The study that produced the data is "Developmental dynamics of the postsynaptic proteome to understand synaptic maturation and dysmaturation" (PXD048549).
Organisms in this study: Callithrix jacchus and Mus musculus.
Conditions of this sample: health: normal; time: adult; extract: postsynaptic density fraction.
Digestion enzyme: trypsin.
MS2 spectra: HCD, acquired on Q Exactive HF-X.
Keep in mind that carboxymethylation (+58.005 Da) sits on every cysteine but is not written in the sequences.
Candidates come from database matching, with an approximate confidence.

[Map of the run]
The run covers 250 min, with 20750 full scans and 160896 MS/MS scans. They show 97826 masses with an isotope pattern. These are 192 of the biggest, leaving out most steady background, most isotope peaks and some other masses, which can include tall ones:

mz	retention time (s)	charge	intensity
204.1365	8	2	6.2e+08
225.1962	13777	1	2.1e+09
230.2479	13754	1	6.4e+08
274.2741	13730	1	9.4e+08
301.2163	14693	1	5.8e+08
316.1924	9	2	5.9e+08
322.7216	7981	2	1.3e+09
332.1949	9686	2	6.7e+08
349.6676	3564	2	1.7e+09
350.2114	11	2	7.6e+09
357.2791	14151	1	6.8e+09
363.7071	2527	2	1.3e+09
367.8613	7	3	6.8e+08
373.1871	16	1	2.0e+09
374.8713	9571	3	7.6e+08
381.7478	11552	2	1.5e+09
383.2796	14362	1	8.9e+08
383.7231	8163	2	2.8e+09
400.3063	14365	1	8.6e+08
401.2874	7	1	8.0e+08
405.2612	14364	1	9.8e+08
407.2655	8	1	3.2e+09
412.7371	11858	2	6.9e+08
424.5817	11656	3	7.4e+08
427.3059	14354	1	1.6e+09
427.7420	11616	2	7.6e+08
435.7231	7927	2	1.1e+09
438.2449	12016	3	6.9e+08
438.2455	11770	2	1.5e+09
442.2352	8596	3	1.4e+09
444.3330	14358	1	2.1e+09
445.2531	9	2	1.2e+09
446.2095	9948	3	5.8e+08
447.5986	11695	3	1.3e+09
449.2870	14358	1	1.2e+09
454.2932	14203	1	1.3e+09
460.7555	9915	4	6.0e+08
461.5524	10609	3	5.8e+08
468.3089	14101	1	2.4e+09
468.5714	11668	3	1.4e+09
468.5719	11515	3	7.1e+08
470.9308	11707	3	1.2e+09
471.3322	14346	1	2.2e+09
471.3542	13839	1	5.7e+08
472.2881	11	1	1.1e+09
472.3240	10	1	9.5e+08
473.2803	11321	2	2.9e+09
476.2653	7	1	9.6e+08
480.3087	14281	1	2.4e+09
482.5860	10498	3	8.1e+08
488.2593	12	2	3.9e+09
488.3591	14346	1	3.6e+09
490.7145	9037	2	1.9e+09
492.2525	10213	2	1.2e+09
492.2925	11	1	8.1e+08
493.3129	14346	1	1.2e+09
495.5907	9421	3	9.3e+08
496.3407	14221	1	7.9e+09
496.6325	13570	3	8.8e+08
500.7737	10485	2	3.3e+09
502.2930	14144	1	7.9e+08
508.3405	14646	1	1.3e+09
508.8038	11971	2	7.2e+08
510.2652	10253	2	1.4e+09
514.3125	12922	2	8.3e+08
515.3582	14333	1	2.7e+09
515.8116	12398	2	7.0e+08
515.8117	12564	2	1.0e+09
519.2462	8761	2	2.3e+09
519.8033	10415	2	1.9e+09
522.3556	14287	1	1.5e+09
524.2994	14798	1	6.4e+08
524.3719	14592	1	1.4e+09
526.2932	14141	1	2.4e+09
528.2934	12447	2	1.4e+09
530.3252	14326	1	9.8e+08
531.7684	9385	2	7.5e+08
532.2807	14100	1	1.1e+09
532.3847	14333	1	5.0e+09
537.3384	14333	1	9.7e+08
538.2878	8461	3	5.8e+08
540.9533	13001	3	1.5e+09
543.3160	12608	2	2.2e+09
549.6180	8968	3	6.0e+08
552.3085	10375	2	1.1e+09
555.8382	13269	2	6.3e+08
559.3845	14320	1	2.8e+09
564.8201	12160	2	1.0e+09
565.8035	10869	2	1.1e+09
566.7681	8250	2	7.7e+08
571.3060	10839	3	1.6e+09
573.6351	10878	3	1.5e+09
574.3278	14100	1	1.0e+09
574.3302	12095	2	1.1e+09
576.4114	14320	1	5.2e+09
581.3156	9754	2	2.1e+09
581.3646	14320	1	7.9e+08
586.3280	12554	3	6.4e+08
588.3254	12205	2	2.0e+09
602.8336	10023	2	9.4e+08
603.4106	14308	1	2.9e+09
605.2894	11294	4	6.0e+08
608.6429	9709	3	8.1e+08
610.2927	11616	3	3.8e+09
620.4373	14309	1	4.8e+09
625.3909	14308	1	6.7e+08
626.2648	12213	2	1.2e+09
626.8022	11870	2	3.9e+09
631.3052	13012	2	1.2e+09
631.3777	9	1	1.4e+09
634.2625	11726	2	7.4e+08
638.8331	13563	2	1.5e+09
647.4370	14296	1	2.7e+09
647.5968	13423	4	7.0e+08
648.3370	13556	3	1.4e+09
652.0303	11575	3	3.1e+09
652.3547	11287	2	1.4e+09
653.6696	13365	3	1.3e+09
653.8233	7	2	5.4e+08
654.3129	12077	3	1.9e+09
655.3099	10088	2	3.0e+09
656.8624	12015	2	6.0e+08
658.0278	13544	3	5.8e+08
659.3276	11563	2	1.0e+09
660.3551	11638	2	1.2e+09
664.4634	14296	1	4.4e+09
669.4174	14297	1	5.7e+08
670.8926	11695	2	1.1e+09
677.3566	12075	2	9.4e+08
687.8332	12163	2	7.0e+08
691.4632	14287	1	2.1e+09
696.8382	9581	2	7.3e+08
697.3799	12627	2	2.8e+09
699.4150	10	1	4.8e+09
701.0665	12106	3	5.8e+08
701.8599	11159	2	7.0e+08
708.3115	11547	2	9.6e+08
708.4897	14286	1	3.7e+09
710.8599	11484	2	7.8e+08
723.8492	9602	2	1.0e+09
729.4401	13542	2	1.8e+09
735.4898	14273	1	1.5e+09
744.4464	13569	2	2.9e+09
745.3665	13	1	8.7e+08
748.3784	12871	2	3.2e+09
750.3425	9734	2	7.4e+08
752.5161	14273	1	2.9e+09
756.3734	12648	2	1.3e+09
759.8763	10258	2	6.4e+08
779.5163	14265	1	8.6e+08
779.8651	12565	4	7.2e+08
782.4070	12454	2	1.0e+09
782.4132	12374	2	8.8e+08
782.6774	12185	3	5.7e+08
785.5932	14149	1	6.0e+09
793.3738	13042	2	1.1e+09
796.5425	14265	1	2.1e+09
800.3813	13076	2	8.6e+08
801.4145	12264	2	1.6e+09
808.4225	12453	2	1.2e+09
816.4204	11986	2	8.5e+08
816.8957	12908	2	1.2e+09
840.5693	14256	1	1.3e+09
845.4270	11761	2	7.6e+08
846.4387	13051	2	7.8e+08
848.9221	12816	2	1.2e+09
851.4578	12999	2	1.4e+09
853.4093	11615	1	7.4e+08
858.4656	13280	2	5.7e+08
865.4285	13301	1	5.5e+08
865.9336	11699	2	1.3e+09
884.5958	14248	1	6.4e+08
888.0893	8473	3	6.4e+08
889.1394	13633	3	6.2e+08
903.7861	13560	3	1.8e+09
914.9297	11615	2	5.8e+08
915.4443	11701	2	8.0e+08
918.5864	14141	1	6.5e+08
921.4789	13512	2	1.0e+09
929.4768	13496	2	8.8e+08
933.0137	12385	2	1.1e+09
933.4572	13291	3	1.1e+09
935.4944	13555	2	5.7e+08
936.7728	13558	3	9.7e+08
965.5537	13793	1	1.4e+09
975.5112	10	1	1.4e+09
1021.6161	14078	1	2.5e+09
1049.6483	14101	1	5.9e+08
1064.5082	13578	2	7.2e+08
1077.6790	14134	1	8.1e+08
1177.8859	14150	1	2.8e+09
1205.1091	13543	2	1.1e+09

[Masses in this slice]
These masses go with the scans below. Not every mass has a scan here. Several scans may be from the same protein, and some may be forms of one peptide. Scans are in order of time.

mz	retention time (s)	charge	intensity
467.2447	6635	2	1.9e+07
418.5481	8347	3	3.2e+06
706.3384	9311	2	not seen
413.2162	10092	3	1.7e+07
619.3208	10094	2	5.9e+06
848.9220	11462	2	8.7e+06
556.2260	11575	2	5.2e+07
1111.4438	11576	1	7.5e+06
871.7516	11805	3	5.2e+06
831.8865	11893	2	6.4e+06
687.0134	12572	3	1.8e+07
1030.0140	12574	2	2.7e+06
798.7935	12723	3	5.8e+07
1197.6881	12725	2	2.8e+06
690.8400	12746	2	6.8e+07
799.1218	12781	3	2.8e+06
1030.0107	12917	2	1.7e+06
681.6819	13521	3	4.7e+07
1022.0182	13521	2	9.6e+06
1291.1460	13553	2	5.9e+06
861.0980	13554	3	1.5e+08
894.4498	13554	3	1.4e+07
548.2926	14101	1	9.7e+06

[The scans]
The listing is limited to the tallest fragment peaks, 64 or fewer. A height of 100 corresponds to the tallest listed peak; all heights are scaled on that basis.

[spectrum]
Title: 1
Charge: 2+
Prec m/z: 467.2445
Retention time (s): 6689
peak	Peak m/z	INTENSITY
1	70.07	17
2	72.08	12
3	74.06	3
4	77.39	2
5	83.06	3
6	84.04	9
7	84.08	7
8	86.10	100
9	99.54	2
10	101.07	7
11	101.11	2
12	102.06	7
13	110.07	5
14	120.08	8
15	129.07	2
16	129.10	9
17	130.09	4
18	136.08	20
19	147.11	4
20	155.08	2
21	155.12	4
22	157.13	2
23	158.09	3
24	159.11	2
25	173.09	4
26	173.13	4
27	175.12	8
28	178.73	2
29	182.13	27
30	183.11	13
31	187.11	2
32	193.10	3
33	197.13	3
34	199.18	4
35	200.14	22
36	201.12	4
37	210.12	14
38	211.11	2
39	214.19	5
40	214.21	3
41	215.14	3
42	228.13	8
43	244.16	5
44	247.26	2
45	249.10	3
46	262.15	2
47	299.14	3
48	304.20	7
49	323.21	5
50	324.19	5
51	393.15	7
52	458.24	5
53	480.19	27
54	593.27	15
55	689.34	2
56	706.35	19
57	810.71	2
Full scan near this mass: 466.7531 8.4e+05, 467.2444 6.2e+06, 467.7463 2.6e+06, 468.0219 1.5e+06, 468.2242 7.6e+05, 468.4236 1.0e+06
Peptide matches: {"QVLLSGCR": 0.99}
Source protein: 1-phosphatidylinositol 4,5-bisphosphate phosphodiesterase (PLCB1, U3EKX0) (or a close relative)
Annotation: immonium V (72.08), immonium Q-NH3 (84.04), immonium L/I (86.10), a1+ (101.07), y1-NH3+ (158.09), int LS-CO (173.13), y1+ (175.12), int LS-H2O (183.11), a2+ (200.14), int LS (201.12), b2-H2O+ (210.12), b2-NH3+ (211.11), b2+ (228.13), b3-H2O+ (323.21), b3-NH3+ (324.19), y3+ (393.15), parent-H2O++ (458.24), y4+ (480.19), y5+ (593.27), y6+ (706.35)

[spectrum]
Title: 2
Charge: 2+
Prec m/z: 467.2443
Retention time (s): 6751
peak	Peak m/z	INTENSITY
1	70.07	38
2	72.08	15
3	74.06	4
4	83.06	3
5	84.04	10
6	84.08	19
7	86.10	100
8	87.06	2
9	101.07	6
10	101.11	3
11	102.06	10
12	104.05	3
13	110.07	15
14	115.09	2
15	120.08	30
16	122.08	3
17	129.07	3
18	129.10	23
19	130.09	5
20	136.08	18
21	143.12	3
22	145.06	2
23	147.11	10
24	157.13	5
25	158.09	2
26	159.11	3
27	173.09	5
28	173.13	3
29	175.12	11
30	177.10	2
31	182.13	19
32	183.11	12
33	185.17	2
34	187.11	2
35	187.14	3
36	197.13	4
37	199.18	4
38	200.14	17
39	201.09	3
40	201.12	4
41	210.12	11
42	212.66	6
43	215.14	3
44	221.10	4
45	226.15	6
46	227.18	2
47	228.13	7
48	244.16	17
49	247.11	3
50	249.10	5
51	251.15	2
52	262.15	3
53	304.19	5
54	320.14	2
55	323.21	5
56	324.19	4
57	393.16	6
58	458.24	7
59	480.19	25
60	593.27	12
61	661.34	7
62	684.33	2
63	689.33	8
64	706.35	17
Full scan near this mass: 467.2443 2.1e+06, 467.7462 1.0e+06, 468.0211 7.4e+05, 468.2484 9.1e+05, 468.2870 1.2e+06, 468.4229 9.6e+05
Same precursor as scan 1. Recurring here: scan 1's b2+, y1+, y3+, y4+, y5+ and y6+.
Peptide matches: {"QVLLSGCR": 0.99}
Source protein: 1-phosphatidylinositol 4,5-bisphosphate phosphodiesterase (PLCB1, U3EKX0) (or a close relative)
Annotation: immonium V (72.08), immonium Q-NH3 (84.04), immonium L/I (86.10), a1+ (101.07), int SG (145.06), y1-NH3+ (158.09), int LS-CO (173.13), y1+ (175.12), int LS-H2O (183.11), int LL-CO (199.18), a2+ (200.14), int LS (201.12), b2-H2O+ (210.12), int LL (227.18), b2+ (228.13), b3-H2O+ (323.21), b3-NH3+ (324.19), y3+ (393.16), parent-H2O++ (458.24), y4+ (480.19), y5+ (593.27), y6-NH3+ (689.33), y6+ (706.35)

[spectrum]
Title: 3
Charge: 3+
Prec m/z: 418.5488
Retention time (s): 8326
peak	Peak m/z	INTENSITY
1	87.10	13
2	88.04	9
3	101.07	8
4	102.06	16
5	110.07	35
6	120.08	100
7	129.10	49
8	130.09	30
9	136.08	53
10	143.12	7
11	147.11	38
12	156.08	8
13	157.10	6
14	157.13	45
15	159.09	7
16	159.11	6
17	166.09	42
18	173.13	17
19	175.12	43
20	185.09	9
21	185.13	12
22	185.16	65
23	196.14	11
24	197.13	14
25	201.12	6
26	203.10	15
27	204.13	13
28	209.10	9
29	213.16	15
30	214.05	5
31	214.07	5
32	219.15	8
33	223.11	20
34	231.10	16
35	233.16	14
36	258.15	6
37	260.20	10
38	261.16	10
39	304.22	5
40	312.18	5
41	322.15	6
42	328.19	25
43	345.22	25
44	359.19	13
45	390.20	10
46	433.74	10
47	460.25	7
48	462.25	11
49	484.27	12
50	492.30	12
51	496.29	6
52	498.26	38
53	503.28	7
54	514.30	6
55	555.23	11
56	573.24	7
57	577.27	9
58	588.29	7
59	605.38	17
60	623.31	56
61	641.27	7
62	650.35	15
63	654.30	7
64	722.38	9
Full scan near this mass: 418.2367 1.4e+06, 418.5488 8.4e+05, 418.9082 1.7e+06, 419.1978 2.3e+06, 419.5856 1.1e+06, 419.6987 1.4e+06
Peptide matches: {"KGQISVDGFM[Oxidation]R": 0.90}
Source protein: 1-phosphatidylinositol 4,5-bisphosphate phosphodiesterase (PLCB1, U3EKX0)
Annotation: immonium D (88.04), immonium Q (101.07), immonium F (120.08), y1+ (175.12), y2-CH4SO+ (258.15), y2+ (322.15), y4-CH4SO+ (462.25), b5-H2O+ (496.29), b5+ (514.30), y5-CH4SO+ (577.27), y5+ (641.27)

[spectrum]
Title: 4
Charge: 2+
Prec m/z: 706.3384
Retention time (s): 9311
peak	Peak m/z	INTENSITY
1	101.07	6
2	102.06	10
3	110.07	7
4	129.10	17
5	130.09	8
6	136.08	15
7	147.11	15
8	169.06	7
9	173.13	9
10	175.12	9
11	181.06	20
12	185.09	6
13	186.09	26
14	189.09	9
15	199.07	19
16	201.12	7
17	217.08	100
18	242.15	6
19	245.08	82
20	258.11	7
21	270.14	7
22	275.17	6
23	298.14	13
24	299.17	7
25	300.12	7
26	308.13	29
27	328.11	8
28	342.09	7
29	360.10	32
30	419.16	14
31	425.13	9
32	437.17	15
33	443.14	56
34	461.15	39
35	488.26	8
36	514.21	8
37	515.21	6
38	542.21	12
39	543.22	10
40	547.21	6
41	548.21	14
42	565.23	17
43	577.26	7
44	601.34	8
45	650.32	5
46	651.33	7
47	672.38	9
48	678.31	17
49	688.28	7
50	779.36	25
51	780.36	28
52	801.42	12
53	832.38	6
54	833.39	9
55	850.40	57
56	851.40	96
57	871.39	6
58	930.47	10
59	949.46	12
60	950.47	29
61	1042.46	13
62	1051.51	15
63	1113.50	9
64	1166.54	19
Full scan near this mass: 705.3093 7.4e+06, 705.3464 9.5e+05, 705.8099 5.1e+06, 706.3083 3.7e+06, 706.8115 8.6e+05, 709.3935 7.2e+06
Peptide matches: {"GQLAGNSSVEMYR": 0.65}
Source protein: 1-phosphatidylinositol 4,5-bisphosphate phosphodiesterase (PLCB1, U3EKX0), if the peptide is right
Annotation: immonium Q (101.07), immonium E (102.06), immonium Y (136.08), b2-NH3+ (169.06), y1+ (175.12), b2+ (186.09), b3+ (299.17), y7+ (871.39), y9+ (1042.46), y10+ (1113.50)

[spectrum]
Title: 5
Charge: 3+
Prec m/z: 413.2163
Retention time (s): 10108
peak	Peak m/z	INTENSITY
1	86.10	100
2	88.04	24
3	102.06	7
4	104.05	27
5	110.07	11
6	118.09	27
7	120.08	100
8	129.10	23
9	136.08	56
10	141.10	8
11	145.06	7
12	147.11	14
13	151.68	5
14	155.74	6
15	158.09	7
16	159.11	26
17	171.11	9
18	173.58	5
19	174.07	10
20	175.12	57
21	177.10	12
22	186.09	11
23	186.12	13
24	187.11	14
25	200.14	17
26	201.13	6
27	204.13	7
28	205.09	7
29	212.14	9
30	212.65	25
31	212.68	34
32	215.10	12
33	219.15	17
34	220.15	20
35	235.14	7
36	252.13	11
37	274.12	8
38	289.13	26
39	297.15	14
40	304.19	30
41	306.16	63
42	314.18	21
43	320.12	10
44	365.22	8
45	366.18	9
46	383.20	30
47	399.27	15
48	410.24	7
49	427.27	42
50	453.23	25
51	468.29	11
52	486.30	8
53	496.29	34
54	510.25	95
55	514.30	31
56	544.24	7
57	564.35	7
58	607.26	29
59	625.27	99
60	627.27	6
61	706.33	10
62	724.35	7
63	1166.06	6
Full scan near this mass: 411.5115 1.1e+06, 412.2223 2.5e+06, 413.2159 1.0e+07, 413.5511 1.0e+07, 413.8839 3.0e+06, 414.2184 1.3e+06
Against scan 3, this peptide measures about 16.00 Da lighter. Shared peaks include that scan's b5+ and y1+. Shifted by that mass: that scan's y2+ to 306.16, y5+ to 625.27.
Peptide matches: {"KGQISVDGFMR": 0.99}
Source protein: 1-phosphatidylinositol 4,5-bisphosphate phosphodiesterase (PLCB1, U3EKX0)
Annotation: immonium L/I (86.10), immonium D (88.04), immonium M (104.05), immonium F (120.08), y1-NH3+ (158.09), int SV-CO (159.11), y1+ (175.12), int GF-CO (177.10), int GQ (186.09), b2+ (186.12), int SV (187.11), int IS (201.13), int GF (205.09), int VD (215.10), y2-NH3+ (289.13), b3-NH3+ (297.15), y2+ (306.16), b3+ (314.18), int DGF (320.12), a4+ (399.27), b4-NH3+ (410.24), b4+ (427.27), y3+ (453.23), a5+ (486.30), b5-H2O+ (496.29), y4+ (510.25), b5+ (514.30), y5-H2O+ (607.26), y5+ (625.27), y6-H2O+ (706.33), y6+ (724.35)

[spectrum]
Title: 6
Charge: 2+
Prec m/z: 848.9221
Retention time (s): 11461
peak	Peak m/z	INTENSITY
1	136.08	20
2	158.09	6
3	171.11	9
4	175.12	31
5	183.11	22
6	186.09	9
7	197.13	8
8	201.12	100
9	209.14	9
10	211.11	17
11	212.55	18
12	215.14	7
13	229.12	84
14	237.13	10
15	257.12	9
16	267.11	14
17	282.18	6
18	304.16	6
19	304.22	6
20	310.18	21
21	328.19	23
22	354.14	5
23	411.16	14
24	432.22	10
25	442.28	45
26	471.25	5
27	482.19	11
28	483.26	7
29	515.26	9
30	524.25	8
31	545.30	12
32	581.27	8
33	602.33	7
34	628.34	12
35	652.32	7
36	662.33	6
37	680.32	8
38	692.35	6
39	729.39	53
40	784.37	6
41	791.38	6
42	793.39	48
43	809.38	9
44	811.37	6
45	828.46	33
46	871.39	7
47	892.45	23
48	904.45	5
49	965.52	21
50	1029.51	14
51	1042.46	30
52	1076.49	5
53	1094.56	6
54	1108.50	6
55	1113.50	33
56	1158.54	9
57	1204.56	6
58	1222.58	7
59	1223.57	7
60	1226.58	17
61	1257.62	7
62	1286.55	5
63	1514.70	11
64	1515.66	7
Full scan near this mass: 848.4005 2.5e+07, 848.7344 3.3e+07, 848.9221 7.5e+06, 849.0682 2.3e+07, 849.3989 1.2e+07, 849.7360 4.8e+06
Peptide matches: {"LTAGQLAGNSSVEMYR": 0.90}
Source protein: 1-phosphatidylinositol 4,5-bisphosphate phosphodiesterase (PLCB1, U3EKX0)
Annotation: immonium Y (136.08), y1-NH3+ (158.09), y1+ (175.12), b2-H2O+ (197.13), b2+ (215.14), b5+ (471.25), y6+ (784.37), y7+ (871.39), y9+ (1042.46), y10+ (1113.50), y11+ (1226.58)

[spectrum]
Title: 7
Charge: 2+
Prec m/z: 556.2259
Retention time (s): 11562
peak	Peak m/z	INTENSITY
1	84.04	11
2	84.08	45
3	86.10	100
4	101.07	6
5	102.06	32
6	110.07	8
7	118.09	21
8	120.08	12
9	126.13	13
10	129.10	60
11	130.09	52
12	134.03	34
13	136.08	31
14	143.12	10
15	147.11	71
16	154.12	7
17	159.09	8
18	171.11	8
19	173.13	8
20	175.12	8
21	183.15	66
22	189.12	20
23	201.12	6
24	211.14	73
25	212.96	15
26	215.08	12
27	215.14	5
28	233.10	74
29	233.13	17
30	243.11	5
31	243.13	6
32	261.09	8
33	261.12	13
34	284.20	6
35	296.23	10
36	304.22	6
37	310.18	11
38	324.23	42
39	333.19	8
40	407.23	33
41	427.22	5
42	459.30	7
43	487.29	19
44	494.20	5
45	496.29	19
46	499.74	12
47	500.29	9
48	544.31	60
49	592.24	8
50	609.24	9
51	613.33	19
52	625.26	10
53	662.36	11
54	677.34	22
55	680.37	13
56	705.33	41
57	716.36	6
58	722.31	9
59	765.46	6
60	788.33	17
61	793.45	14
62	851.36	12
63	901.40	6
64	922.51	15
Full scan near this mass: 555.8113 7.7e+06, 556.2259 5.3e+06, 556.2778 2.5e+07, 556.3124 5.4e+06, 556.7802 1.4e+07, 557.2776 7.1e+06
Peptide matches: {"CVELDCWK": 0.99}
Source protein: 1-phosphatidylinositol 4,5-bisphosphate phosphodiesterase (PLCB1, U3EKX0) (or a close relative)
Annotation: immonium E-H2O (84.04), immonium K-NH3 (84.08), immonium L/I (86.10), immonium E (102.06), y1-H2O+ (129.10), y1-NH3+ (130.09), a1+ (134.03), y1+ (147.11), immonium W (159.09), a2+ (233.10), b2+ (261.09), y2+ (333.19), y3+ (494.20), y4+ (609.24), y5+ (722.31), y6+ (851.36)

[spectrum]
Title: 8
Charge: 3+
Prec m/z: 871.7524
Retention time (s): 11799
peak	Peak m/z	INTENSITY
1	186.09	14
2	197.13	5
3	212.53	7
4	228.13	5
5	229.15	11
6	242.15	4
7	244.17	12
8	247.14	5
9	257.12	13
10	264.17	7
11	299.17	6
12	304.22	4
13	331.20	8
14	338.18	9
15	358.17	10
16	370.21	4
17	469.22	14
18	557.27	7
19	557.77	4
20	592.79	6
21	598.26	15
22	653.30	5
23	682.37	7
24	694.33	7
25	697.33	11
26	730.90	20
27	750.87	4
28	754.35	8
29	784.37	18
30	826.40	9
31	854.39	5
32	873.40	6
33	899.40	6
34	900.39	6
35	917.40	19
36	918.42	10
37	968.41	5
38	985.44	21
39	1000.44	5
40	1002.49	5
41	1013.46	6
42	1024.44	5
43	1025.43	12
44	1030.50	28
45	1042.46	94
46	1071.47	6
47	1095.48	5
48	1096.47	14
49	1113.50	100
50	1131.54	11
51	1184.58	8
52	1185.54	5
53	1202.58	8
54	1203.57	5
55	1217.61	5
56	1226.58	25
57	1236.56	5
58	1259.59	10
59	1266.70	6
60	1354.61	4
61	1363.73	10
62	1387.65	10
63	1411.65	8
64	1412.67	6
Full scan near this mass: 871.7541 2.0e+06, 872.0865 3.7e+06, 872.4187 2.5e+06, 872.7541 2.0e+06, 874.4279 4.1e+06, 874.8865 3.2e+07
Relative to scan 6, this peptide measures about 916.41 Da heavier. Shared peaks include scan 6's y6+, y9+, y10+ and y11+. Moved by the same mass: that scan's b2+ to 1131.54 (b10+ here), b5+ to 1387.65 (b13+ here).
Peptide matches: {"INSSHNTYLTAGQLAGNSSVEMYR": 0.99}
Source protein: 1-phosphatidylinositol 4,5-bisphosphate phosphodiesterase (PLCB1, U3EKX0)
Annotation: int GQ (186.09), b2+ (228.13), int QL (242.15), int AGQ (257.12), int GQL (299.17), y2+ (338.18), int TAGQ (358.17), int AGQL (370.21), y3+ (469.22), b10-H2O++ (557.27), b10-NH3++ (557.77), b11-H2O++ (592.79), y4+ (598.26), b6+ (653.30), b13++ (694.33), y5+ (697.33), b14++ (750.87), b7+ (754.35), y6+ (784.37), b8-H2O+ (899.40), b8-NH3+ (900.39), b8+ (917.40), y8-NH3+ (968.41), y8+ (985.44), b9-NH3+ (1013.46), y9-H2O+ (1024.44), y9-NH3+ (1025.43), b9+ (1030.50), y9+ (1042.46), y10-H2O+ (1095.48), y10-NH3+ (1096.47), y10+ (1113.50), b10+ (1131.54), b11-H2O+ (1184.58), b11-NH3+ (1185.54), b11+ (1202.58), y11+ (1226.58), b12+ (1259.59), b13+ (1387.65), y13+ (1411.65)

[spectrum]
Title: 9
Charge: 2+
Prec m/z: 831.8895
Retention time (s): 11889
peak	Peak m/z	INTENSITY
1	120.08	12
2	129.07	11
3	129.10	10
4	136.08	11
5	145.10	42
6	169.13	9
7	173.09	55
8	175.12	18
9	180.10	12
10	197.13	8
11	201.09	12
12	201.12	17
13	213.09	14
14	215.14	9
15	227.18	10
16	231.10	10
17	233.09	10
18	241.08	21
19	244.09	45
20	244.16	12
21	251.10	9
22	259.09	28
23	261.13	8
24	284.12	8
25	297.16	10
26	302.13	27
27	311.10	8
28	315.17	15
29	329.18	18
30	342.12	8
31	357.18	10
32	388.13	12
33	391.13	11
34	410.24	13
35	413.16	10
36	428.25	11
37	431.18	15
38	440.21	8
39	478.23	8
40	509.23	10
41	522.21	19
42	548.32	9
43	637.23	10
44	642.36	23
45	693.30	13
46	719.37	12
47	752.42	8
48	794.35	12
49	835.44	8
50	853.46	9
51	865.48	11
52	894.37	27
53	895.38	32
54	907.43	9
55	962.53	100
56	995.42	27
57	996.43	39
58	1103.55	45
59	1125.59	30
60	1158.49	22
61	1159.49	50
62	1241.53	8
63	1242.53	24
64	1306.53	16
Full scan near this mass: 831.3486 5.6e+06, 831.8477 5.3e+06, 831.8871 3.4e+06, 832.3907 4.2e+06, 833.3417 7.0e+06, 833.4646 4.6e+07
Peptide matches: {"TAEEEPVITHGFTMT": 0.99}
Source protein: 1-phosphatidylinositol 4,5-bisphosphate phosphodiesterase (PLCB1, U3EKX0)
Annotation: immonium F (120.08), a2+ (145.10), b2+ (173.09), y2-H2O+ (233.09), y2+ (251.10), b3-H2O+ (284.12), b3+ (302.13), int EEE (388.13), b4-H2O+ (413.16), b4+ (431.18), int PVITH (548.32), y6+ (693.30), y7+ (794.35), y8+ (907.43), y10+ (1103.55)

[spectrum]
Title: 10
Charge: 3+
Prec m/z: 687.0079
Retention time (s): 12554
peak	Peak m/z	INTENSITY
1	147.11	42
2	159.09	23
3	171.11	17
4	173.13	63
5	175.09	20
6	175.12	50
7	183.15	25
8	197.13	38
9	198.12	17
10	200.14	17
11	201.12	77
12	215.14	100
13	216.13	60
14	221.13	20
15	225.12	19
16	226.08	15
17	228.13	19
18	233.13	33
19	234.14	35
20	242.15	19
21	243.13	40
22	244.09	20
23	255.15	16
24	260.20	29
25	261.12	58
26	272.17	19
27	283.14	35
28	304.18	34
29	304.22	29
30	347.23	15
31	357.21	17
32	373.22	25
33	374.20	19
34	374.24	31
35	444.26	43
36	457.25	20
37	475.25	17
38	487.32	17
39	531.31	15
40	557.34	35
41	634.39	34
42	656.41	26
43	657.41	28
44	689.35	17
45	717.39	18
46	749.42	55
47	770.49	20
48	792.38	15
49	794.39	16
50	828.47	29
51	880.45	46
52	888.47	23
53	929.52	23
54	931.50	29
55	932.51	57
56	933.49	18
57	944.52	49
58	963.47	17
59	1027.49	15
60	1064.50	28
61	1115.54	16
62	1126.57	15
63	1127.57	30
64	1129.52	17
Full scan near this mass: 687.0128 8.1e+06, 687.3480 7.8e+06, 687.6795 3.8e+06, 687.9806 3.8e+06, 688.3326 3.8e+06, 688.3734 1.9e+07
Peptide matches: {"SKPYLTVDQM[Oxidation]MDFINLK": 0.85}
Source protein: 1-phosphatidylinositol 4,5-bisphosphate phosphodiesterase (PLCB1, U3EKX0)
Annotation: y1+ (147.11), b2-H2O+ (198.12), b2+ (216.13), y2+ (260.20), y3-NH3+ (357.21), y3+ (374.24), int PYLT (475.25), y4+ (487.32), y5+ (634.39), int PYLTVD (689.35), y6+ (749.42), y13++ (792.38), y7+ (880.45), y8+ (1027.49)

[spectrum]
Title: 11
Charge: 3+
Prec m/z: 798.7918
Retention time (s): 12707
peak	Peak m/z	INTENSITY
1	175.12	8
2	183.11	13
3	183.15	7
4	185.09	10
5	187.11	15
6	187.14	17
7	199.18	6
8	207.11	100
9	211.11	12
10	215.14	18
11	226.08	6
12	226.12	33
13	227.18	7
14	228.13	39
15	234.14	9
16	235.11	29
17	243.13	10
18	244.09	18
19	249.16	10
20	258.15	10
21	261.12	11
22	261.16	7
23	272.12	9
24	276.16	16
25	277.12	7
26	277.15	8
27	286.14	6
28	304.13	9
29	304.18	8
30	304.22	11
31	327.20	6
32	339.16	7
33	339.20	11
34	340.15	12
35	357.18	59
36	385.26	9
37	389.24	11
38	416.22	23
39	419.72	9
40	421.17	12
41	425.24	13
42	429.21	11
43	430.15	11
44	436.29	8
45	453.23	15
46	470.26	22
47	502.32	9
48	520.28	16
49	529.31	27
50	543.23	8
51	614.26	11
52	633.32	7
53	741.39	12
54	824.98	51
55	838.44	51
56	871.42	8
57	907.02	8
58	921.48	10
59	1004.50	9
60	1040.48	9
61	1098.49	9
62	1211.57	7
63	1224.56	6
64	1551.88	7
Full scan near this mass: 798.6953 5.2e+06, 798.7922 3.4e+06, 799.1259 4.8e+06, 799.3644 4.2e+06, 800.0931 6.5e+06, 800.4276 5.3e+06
Peptide matches: {"LNEILYPPLKQEQVQVLIEK": 0.90}
Source protein: 1-phosphatidylinositol 4,5-bisphosphate phosphodiesterase (PLCB1, U3EKX0)
Annotation: b2-NH3+ (211.11), b2+ (228.13), y2-H2O+ (258.15), y2+ (276.16), int VQV (327.20), b3-H2O+ (339.16), b3-NH3+ (340.15), b3+ (357.18), y3+ (389.24), int PPLK (436.29), b4-NH3+ (453.23), b4+ (470.26), y4+ (502.32), y14++ (824.98), y13+ (1551.88)

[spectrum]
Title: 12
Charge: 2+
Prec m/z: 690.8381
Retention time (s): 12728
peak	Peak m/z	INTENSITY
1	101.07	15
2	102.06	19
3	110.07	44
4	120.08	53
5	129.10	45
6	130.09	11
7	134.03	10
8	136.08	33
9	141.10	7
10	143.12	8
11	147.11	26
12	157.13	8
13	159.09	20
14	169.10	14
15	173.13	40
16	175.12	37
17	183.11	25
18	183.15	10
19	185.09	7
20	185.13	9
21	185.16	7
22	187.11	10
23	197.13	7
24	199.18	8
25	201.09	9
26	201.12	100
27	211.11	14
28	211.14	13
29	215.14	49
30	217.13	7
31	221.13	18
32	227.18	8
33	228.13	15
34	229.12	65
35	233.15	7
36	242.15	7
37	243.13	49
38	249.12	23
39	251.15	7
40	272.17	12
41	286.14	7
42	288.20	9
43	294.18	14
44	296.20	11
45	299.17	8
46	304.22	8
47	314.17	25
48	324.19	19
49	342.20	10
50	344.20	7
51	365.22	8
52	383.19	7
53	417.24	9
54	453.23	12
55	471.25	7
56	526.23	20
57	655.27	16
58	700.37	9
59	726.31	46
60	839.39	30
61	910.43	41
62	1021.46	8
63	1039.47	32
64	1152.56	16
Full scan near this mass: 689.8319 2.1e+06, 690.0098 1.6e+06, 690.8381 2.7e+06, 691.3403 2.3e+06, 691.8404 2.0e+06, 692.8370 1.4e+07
Peptide matches: {"EVIEAIAECAFK": 0.99}
Source protein: 1-phosphatidylinositol 4,5-bisphosphate phosphodiesterase (PLCB1, U3EKX0)
Annotation: a1+ (102.06), immonium F (120.08), y1-H2O+ (129.10), y1-NH3+ (130.09), y1+ (147.11), int AI-CO (157.13), int AI (185.13), int EA (201.09), a2+ (201.12), b2-H2O+ (211.11), int IE-CO (215.14), b2+ (229.12), int IE (243.13), y2+ (294.18), int IEA (314.17), b3-H2O+ (324.19), b3+ (342.20), y3+ (365.22), b4-H2O+ (453.23), b4+ (471.25), y4+ (526.23), y5+ (655.27), y6+ (726.31), y7+ (839.39), y8+ (910.43), y9-H2O+ (1021.46), y9+ (1039.47), y10+ (1152.56)

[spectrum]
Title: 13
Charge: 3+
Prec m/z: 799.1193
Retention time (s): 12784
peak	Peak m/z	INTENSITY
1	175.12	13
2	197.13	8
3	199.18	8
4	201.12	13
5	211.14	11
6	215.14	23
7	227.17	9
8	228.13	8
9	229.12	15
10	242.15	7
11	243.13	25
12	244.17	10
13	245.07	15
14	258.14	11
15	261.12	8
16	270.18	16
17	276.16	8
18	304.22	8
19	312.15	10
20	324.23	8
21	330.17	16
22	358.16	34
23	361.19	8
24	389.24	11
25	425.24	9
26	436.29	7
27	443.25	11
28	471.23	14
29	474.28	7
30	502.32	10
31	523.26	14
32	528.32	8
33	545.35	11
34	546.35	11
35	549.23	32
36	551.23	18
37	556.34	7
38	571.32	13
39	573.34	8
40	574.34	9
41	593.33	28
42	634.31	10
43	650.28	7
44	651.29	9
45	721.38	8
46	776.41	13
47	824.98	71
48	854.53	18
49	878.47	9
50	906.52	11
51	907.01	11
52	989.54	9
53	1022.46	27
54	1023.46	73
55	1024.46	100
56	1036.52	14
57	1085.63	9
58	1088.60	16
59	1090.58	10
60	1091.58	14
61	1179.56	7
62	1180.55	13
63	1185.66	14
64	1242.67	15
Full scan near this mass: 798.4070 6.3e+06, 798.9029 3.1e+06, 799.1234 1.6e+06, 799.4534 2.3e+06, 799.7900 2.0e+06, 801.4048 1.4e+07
Compared with scan 11, this peptide measures about 0.98 Da heavier. Recurring here: scan 11's y2+, y3+, y4+ and y14++. Moved by the same mass: that scan's b2+ to 229.12, b3+ to 358.16.
Peptide matches: {"LN[Deamidated]EILYPPLKQEQVQVLIEK": 0.90}
Source protein: 1-phosphatidylinositol 4,5-bisphosphate phosphodiesterase (PLCB1, U3EKX0)
Annotation: a2+ (201.12), b2+ (229.12), y2-H2O+ (258.14), y2+ (276.16), a3+ (330.17), b3+ (358.16), y3+ (389.24), int PPLK (436.29), y4+ (502.32), y14++ (824.98), y15++ (906.52), y9+ (1085.63)

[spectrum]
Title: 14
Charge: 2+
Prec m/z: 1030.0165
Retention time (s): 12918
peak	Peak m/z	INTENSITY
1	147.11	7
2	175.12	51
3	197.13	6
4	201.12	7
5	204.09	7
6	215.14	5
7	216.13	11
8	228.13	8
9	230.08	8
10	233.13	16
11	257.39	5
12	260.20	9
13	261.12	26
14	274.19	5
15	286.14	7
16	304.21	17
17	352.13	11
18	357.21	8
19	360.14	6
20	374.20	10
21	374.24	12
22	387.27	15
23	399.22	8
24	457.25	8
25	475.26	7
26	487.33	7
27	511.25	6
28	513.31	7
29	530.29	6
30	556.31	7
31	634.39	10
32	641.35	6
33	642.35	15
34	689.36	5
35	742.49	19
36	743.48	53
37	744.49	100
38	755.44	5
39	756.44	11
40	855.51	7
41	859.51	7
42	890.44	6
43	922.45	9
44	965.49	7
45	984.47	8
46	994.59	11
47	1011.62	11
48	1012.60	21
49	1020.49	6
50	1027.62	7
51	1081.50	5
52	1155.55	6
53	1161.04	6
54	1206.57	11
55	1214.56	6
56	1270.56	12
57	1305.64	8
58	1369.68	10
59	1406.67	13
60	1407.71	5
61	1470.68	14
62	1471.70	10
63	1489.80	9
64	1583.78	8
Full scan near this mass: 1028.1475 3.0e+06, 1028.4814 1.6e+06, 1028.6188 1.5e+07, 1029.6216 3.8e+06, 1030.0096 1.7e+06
Peptide matches: {"SKPYLTVDQMM[Oxidation]DFINLK": 0.45, "SKPYLTVDQM[Oxidation]MDFINLK": 0.45}
Too few site-determining ions to place the modification firmly.
Source protein: 1-phosphatidylinositol 4,5-bisphosphate phosphodiesterase (PLCB1, U3EKX0)
Annotation, assuming the first: y1+ (147.11), b2+ (216.13), y2+ (260.20), y3-NH3+ (357.21), y3+ (374.24), y4+ (487.33), y5+ (634.39), y15-CH4SO++ (890.44), y15++ (922.45), y9+ (1155.55), y10+ (1270.56), y11-CH4SO+ (1305.64), y12+ (1470.68), y13+ (1583.78)

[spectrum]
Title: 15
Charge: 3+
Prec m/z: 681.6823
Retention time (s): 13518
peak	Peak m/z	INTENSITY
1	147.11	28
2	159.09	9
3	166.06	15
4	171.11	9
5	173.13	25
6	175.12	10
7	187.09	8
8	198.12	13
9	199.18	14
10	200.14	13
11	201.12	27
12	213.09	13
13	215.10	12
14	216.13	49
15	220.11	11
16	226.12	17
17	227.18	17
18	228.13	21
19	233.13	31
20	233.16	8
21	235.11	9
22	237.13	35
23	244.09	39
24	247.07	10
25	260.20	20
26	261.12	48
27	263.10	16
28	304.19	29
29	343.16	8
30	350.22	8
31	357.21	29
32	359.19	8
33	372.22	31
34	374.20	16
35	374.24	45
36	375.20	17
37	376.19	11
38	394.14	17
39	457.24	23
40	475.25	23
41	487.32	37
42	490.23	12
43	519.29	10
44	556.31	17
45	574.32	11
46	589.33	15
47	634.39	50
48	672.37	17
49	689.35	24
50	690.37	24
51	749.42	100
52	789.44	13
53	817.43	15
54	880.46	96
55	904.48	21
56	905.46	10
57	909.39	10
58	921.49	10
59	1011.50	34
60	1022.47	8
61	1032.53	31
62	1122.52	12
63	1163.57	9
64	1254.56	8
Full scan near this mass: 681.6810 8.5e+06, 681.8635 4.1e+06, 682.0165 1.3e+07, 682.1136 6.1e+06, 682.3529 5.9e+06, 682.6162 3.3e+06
Compared with scan 10, this peptide measures about 15.98 Da lighter. The peaks in common include scan 10's b2+, y1+, y2+, y3+, y4+, y5+, y6+ and y7+. Shifted by that mass: that scan's y8+ to 1011.50.
Peptide matches: {"SKPYLTVDQMMDFINLK": 0.99}
Source protein: 1-phosphatidylinositol 4,5-bisphosphate phosphodiesterase (PLCB1, U3EKX0)
Annotation: y1+ (147.11), int TV-CO (173.13), b2-H2O+ (198.12), int IN-CO (200.14), int TV (201.12), int VD (215.10), b2+ (216.13), int IN (228.13), int PY-CO (233.13), int DF-CO (235.11), int DQ (244.09), int MD (247.07), y2+ (260.20), int PY (261.12), int DF (263.10), int VDQ (343.16), y3-NH3+ (357.21), y3+ (374.24), int FIN (375.20), int DFI (376.19), int MDF (394.14), int PYLT (475.25), y4+ (487.32), int DFIN (490.23), int PYLTV (574.32), b5+ (589.33), y5+ (634.39), b6-H2O+ (672.37), int PYLTVD (689.35), y6+ (749.42), y7+ (880.46), b8+ (904.48), y8+ (1011.50), b9+ (1032.53), y9-NH3+ (1122.52), b10+ (1163.57)

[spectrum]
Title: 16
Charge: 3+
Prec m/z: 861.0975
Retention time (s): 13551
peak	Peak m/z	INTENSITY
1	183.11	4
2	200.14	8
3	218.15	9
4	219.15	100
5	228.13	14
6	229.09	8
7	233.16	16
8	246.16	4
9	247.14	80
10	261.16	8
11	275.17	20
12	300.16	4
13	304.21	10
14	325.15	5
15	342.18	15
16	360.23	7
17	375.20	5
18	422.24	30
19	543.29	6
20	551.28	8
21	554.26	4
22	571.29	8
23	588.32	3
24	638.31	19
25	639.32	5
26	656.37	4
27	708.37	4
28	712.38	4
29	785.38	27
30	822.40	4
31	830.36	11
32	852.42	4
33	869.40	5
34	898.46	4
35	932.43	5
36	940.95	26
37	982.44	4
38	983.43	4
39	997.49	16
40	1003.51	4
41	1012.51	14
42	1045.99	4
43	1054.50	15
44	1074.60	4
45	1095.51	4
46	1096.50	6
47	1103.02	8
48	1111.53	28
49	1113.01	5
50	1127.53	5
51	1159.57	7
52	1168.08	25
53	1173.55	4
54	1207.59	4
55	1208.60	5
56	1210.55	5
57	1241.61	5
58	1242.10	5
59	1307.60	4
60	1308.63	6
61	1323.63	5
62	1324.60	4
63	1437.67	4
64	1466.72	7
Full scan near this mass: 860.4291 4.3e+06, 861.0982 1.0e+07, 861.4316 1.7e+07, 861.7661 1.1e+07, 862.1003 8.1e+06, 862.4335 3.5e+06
Peptide matches: {"VFLNNLCPRPEIDNIFSEFGAK": 0.99}
Source protein: 1-phosphatidylinositol 4,5-bisphosphate phosphodiesterase (PLCB1, U3EKX0)
Annotation: y2-H2O+ (200.14), y2+ (218.15), a2+ (219.15), int LN (228.13), int NN (229.09), int FL-CO (233.16), b2+ (247.14), int FL (261.16), y3+ (275.17), int LNN (342.18), b3+ (360.23), int FLN (375.20), y4+ (422.24), y5+ (551.28), b5-NH3+ (571.29), b5+ (588.32), y6+ (638.31), int PRPEID (708.37), y7+ (785.38), y8+ (898.46), y16-NH3++ (932.43), y16++ (940.95), y17++ (997.49), y9+ (1012.51), y18-NH3++ (1045.99), y18++ (1054.50), y19-NH3++ (1103.02), y19++ (1111.53), y10+ (1127.53), y20-NH3++ (1159.57), y20++ (1168.08), b20-H2O++ (1173.55), y21++ (1241.61), b11-H2O+ (1323.63), y13+ (1466.72)

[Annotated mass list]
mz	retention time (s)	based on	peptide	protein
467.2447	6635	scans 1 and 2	QVLLSGCR	PLCB1 (or a close relative)
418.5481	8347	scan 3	KGQISVDGFM[Oxidation]R	PLCB1
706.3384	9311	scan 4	GQLAGNSSVEMYR (uncertain)	PLCB1, if the peptide is right
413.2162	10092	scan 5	KGQISVDGFMR	PLCB1
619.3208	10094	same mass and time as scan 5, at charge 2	KGQISVDGFMR	PLCB1
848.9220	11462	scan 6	LTAGQLAGNSSVEMYR	PLCB1
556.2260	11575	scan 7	CVELDCWK	PLCB1 (or a close relative)
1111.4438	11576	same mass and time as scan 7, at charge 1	CVELDCWK	PLCB1 (or a close relative)
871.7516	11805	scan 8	INSSHNTYLTAGQLAGNSSVEMYR	PLCB1
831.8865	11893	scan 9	TAEEEPVITHGFTMT	PLCB1
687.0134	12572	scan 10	SKPYLTVDQM[Oxidation]MDFINLK	PLCB1
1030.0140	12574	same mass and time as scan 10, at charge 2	SKPYLTVDQM[Oxidation]MDFINLK	PLCB1
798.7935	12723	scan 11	LNEILYPPLKQEQVQVLIEK	PLCB1
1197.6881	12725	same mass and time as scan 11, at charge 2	LNEILYPPLKQEQVQVLIEK	PLCB1
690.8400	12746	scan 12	EVIEAIAECAFK	PLCB1
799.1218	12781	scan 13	LN[Deamidated]EILYPPLKQEQVQVLIEK	PLCB1
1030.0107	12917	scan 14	SKPYLTVDQMM[Oxidation]DFINLK (site uncertain)	PLCB1
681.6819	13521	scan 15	SKPYLTVDQMMDFINLK	PLCB1
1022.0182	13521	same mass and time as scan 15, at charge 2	SKPYLTVDQMMDFINLK	PLCB1
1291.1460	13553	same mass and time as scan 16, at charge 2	VFLNNLCPRPEIDNIFSEFGAK	PLCB1
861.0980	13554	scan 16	VFLNNLCPRPEIDNIFSEFGAK	PLCB1
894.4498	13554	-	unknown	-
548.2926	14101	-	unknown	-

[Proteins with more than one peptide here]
- Scans 1, 2, 3, 5, 6, 7, 8, 9, 10, 11, 12, 13, 14, 15 and 16: 10 peptides of 1-phosphatidylinositol 4,5-bisphosphate phosphodiesterase (PLCB1, U3EKX0). These scans cover residues 214-252, 258-277, 287-297, 327-366, 369-383 and 390-401 of its 1216 residues. 2 of the peptides could also come from a close relative. Scan 4 may belong here too.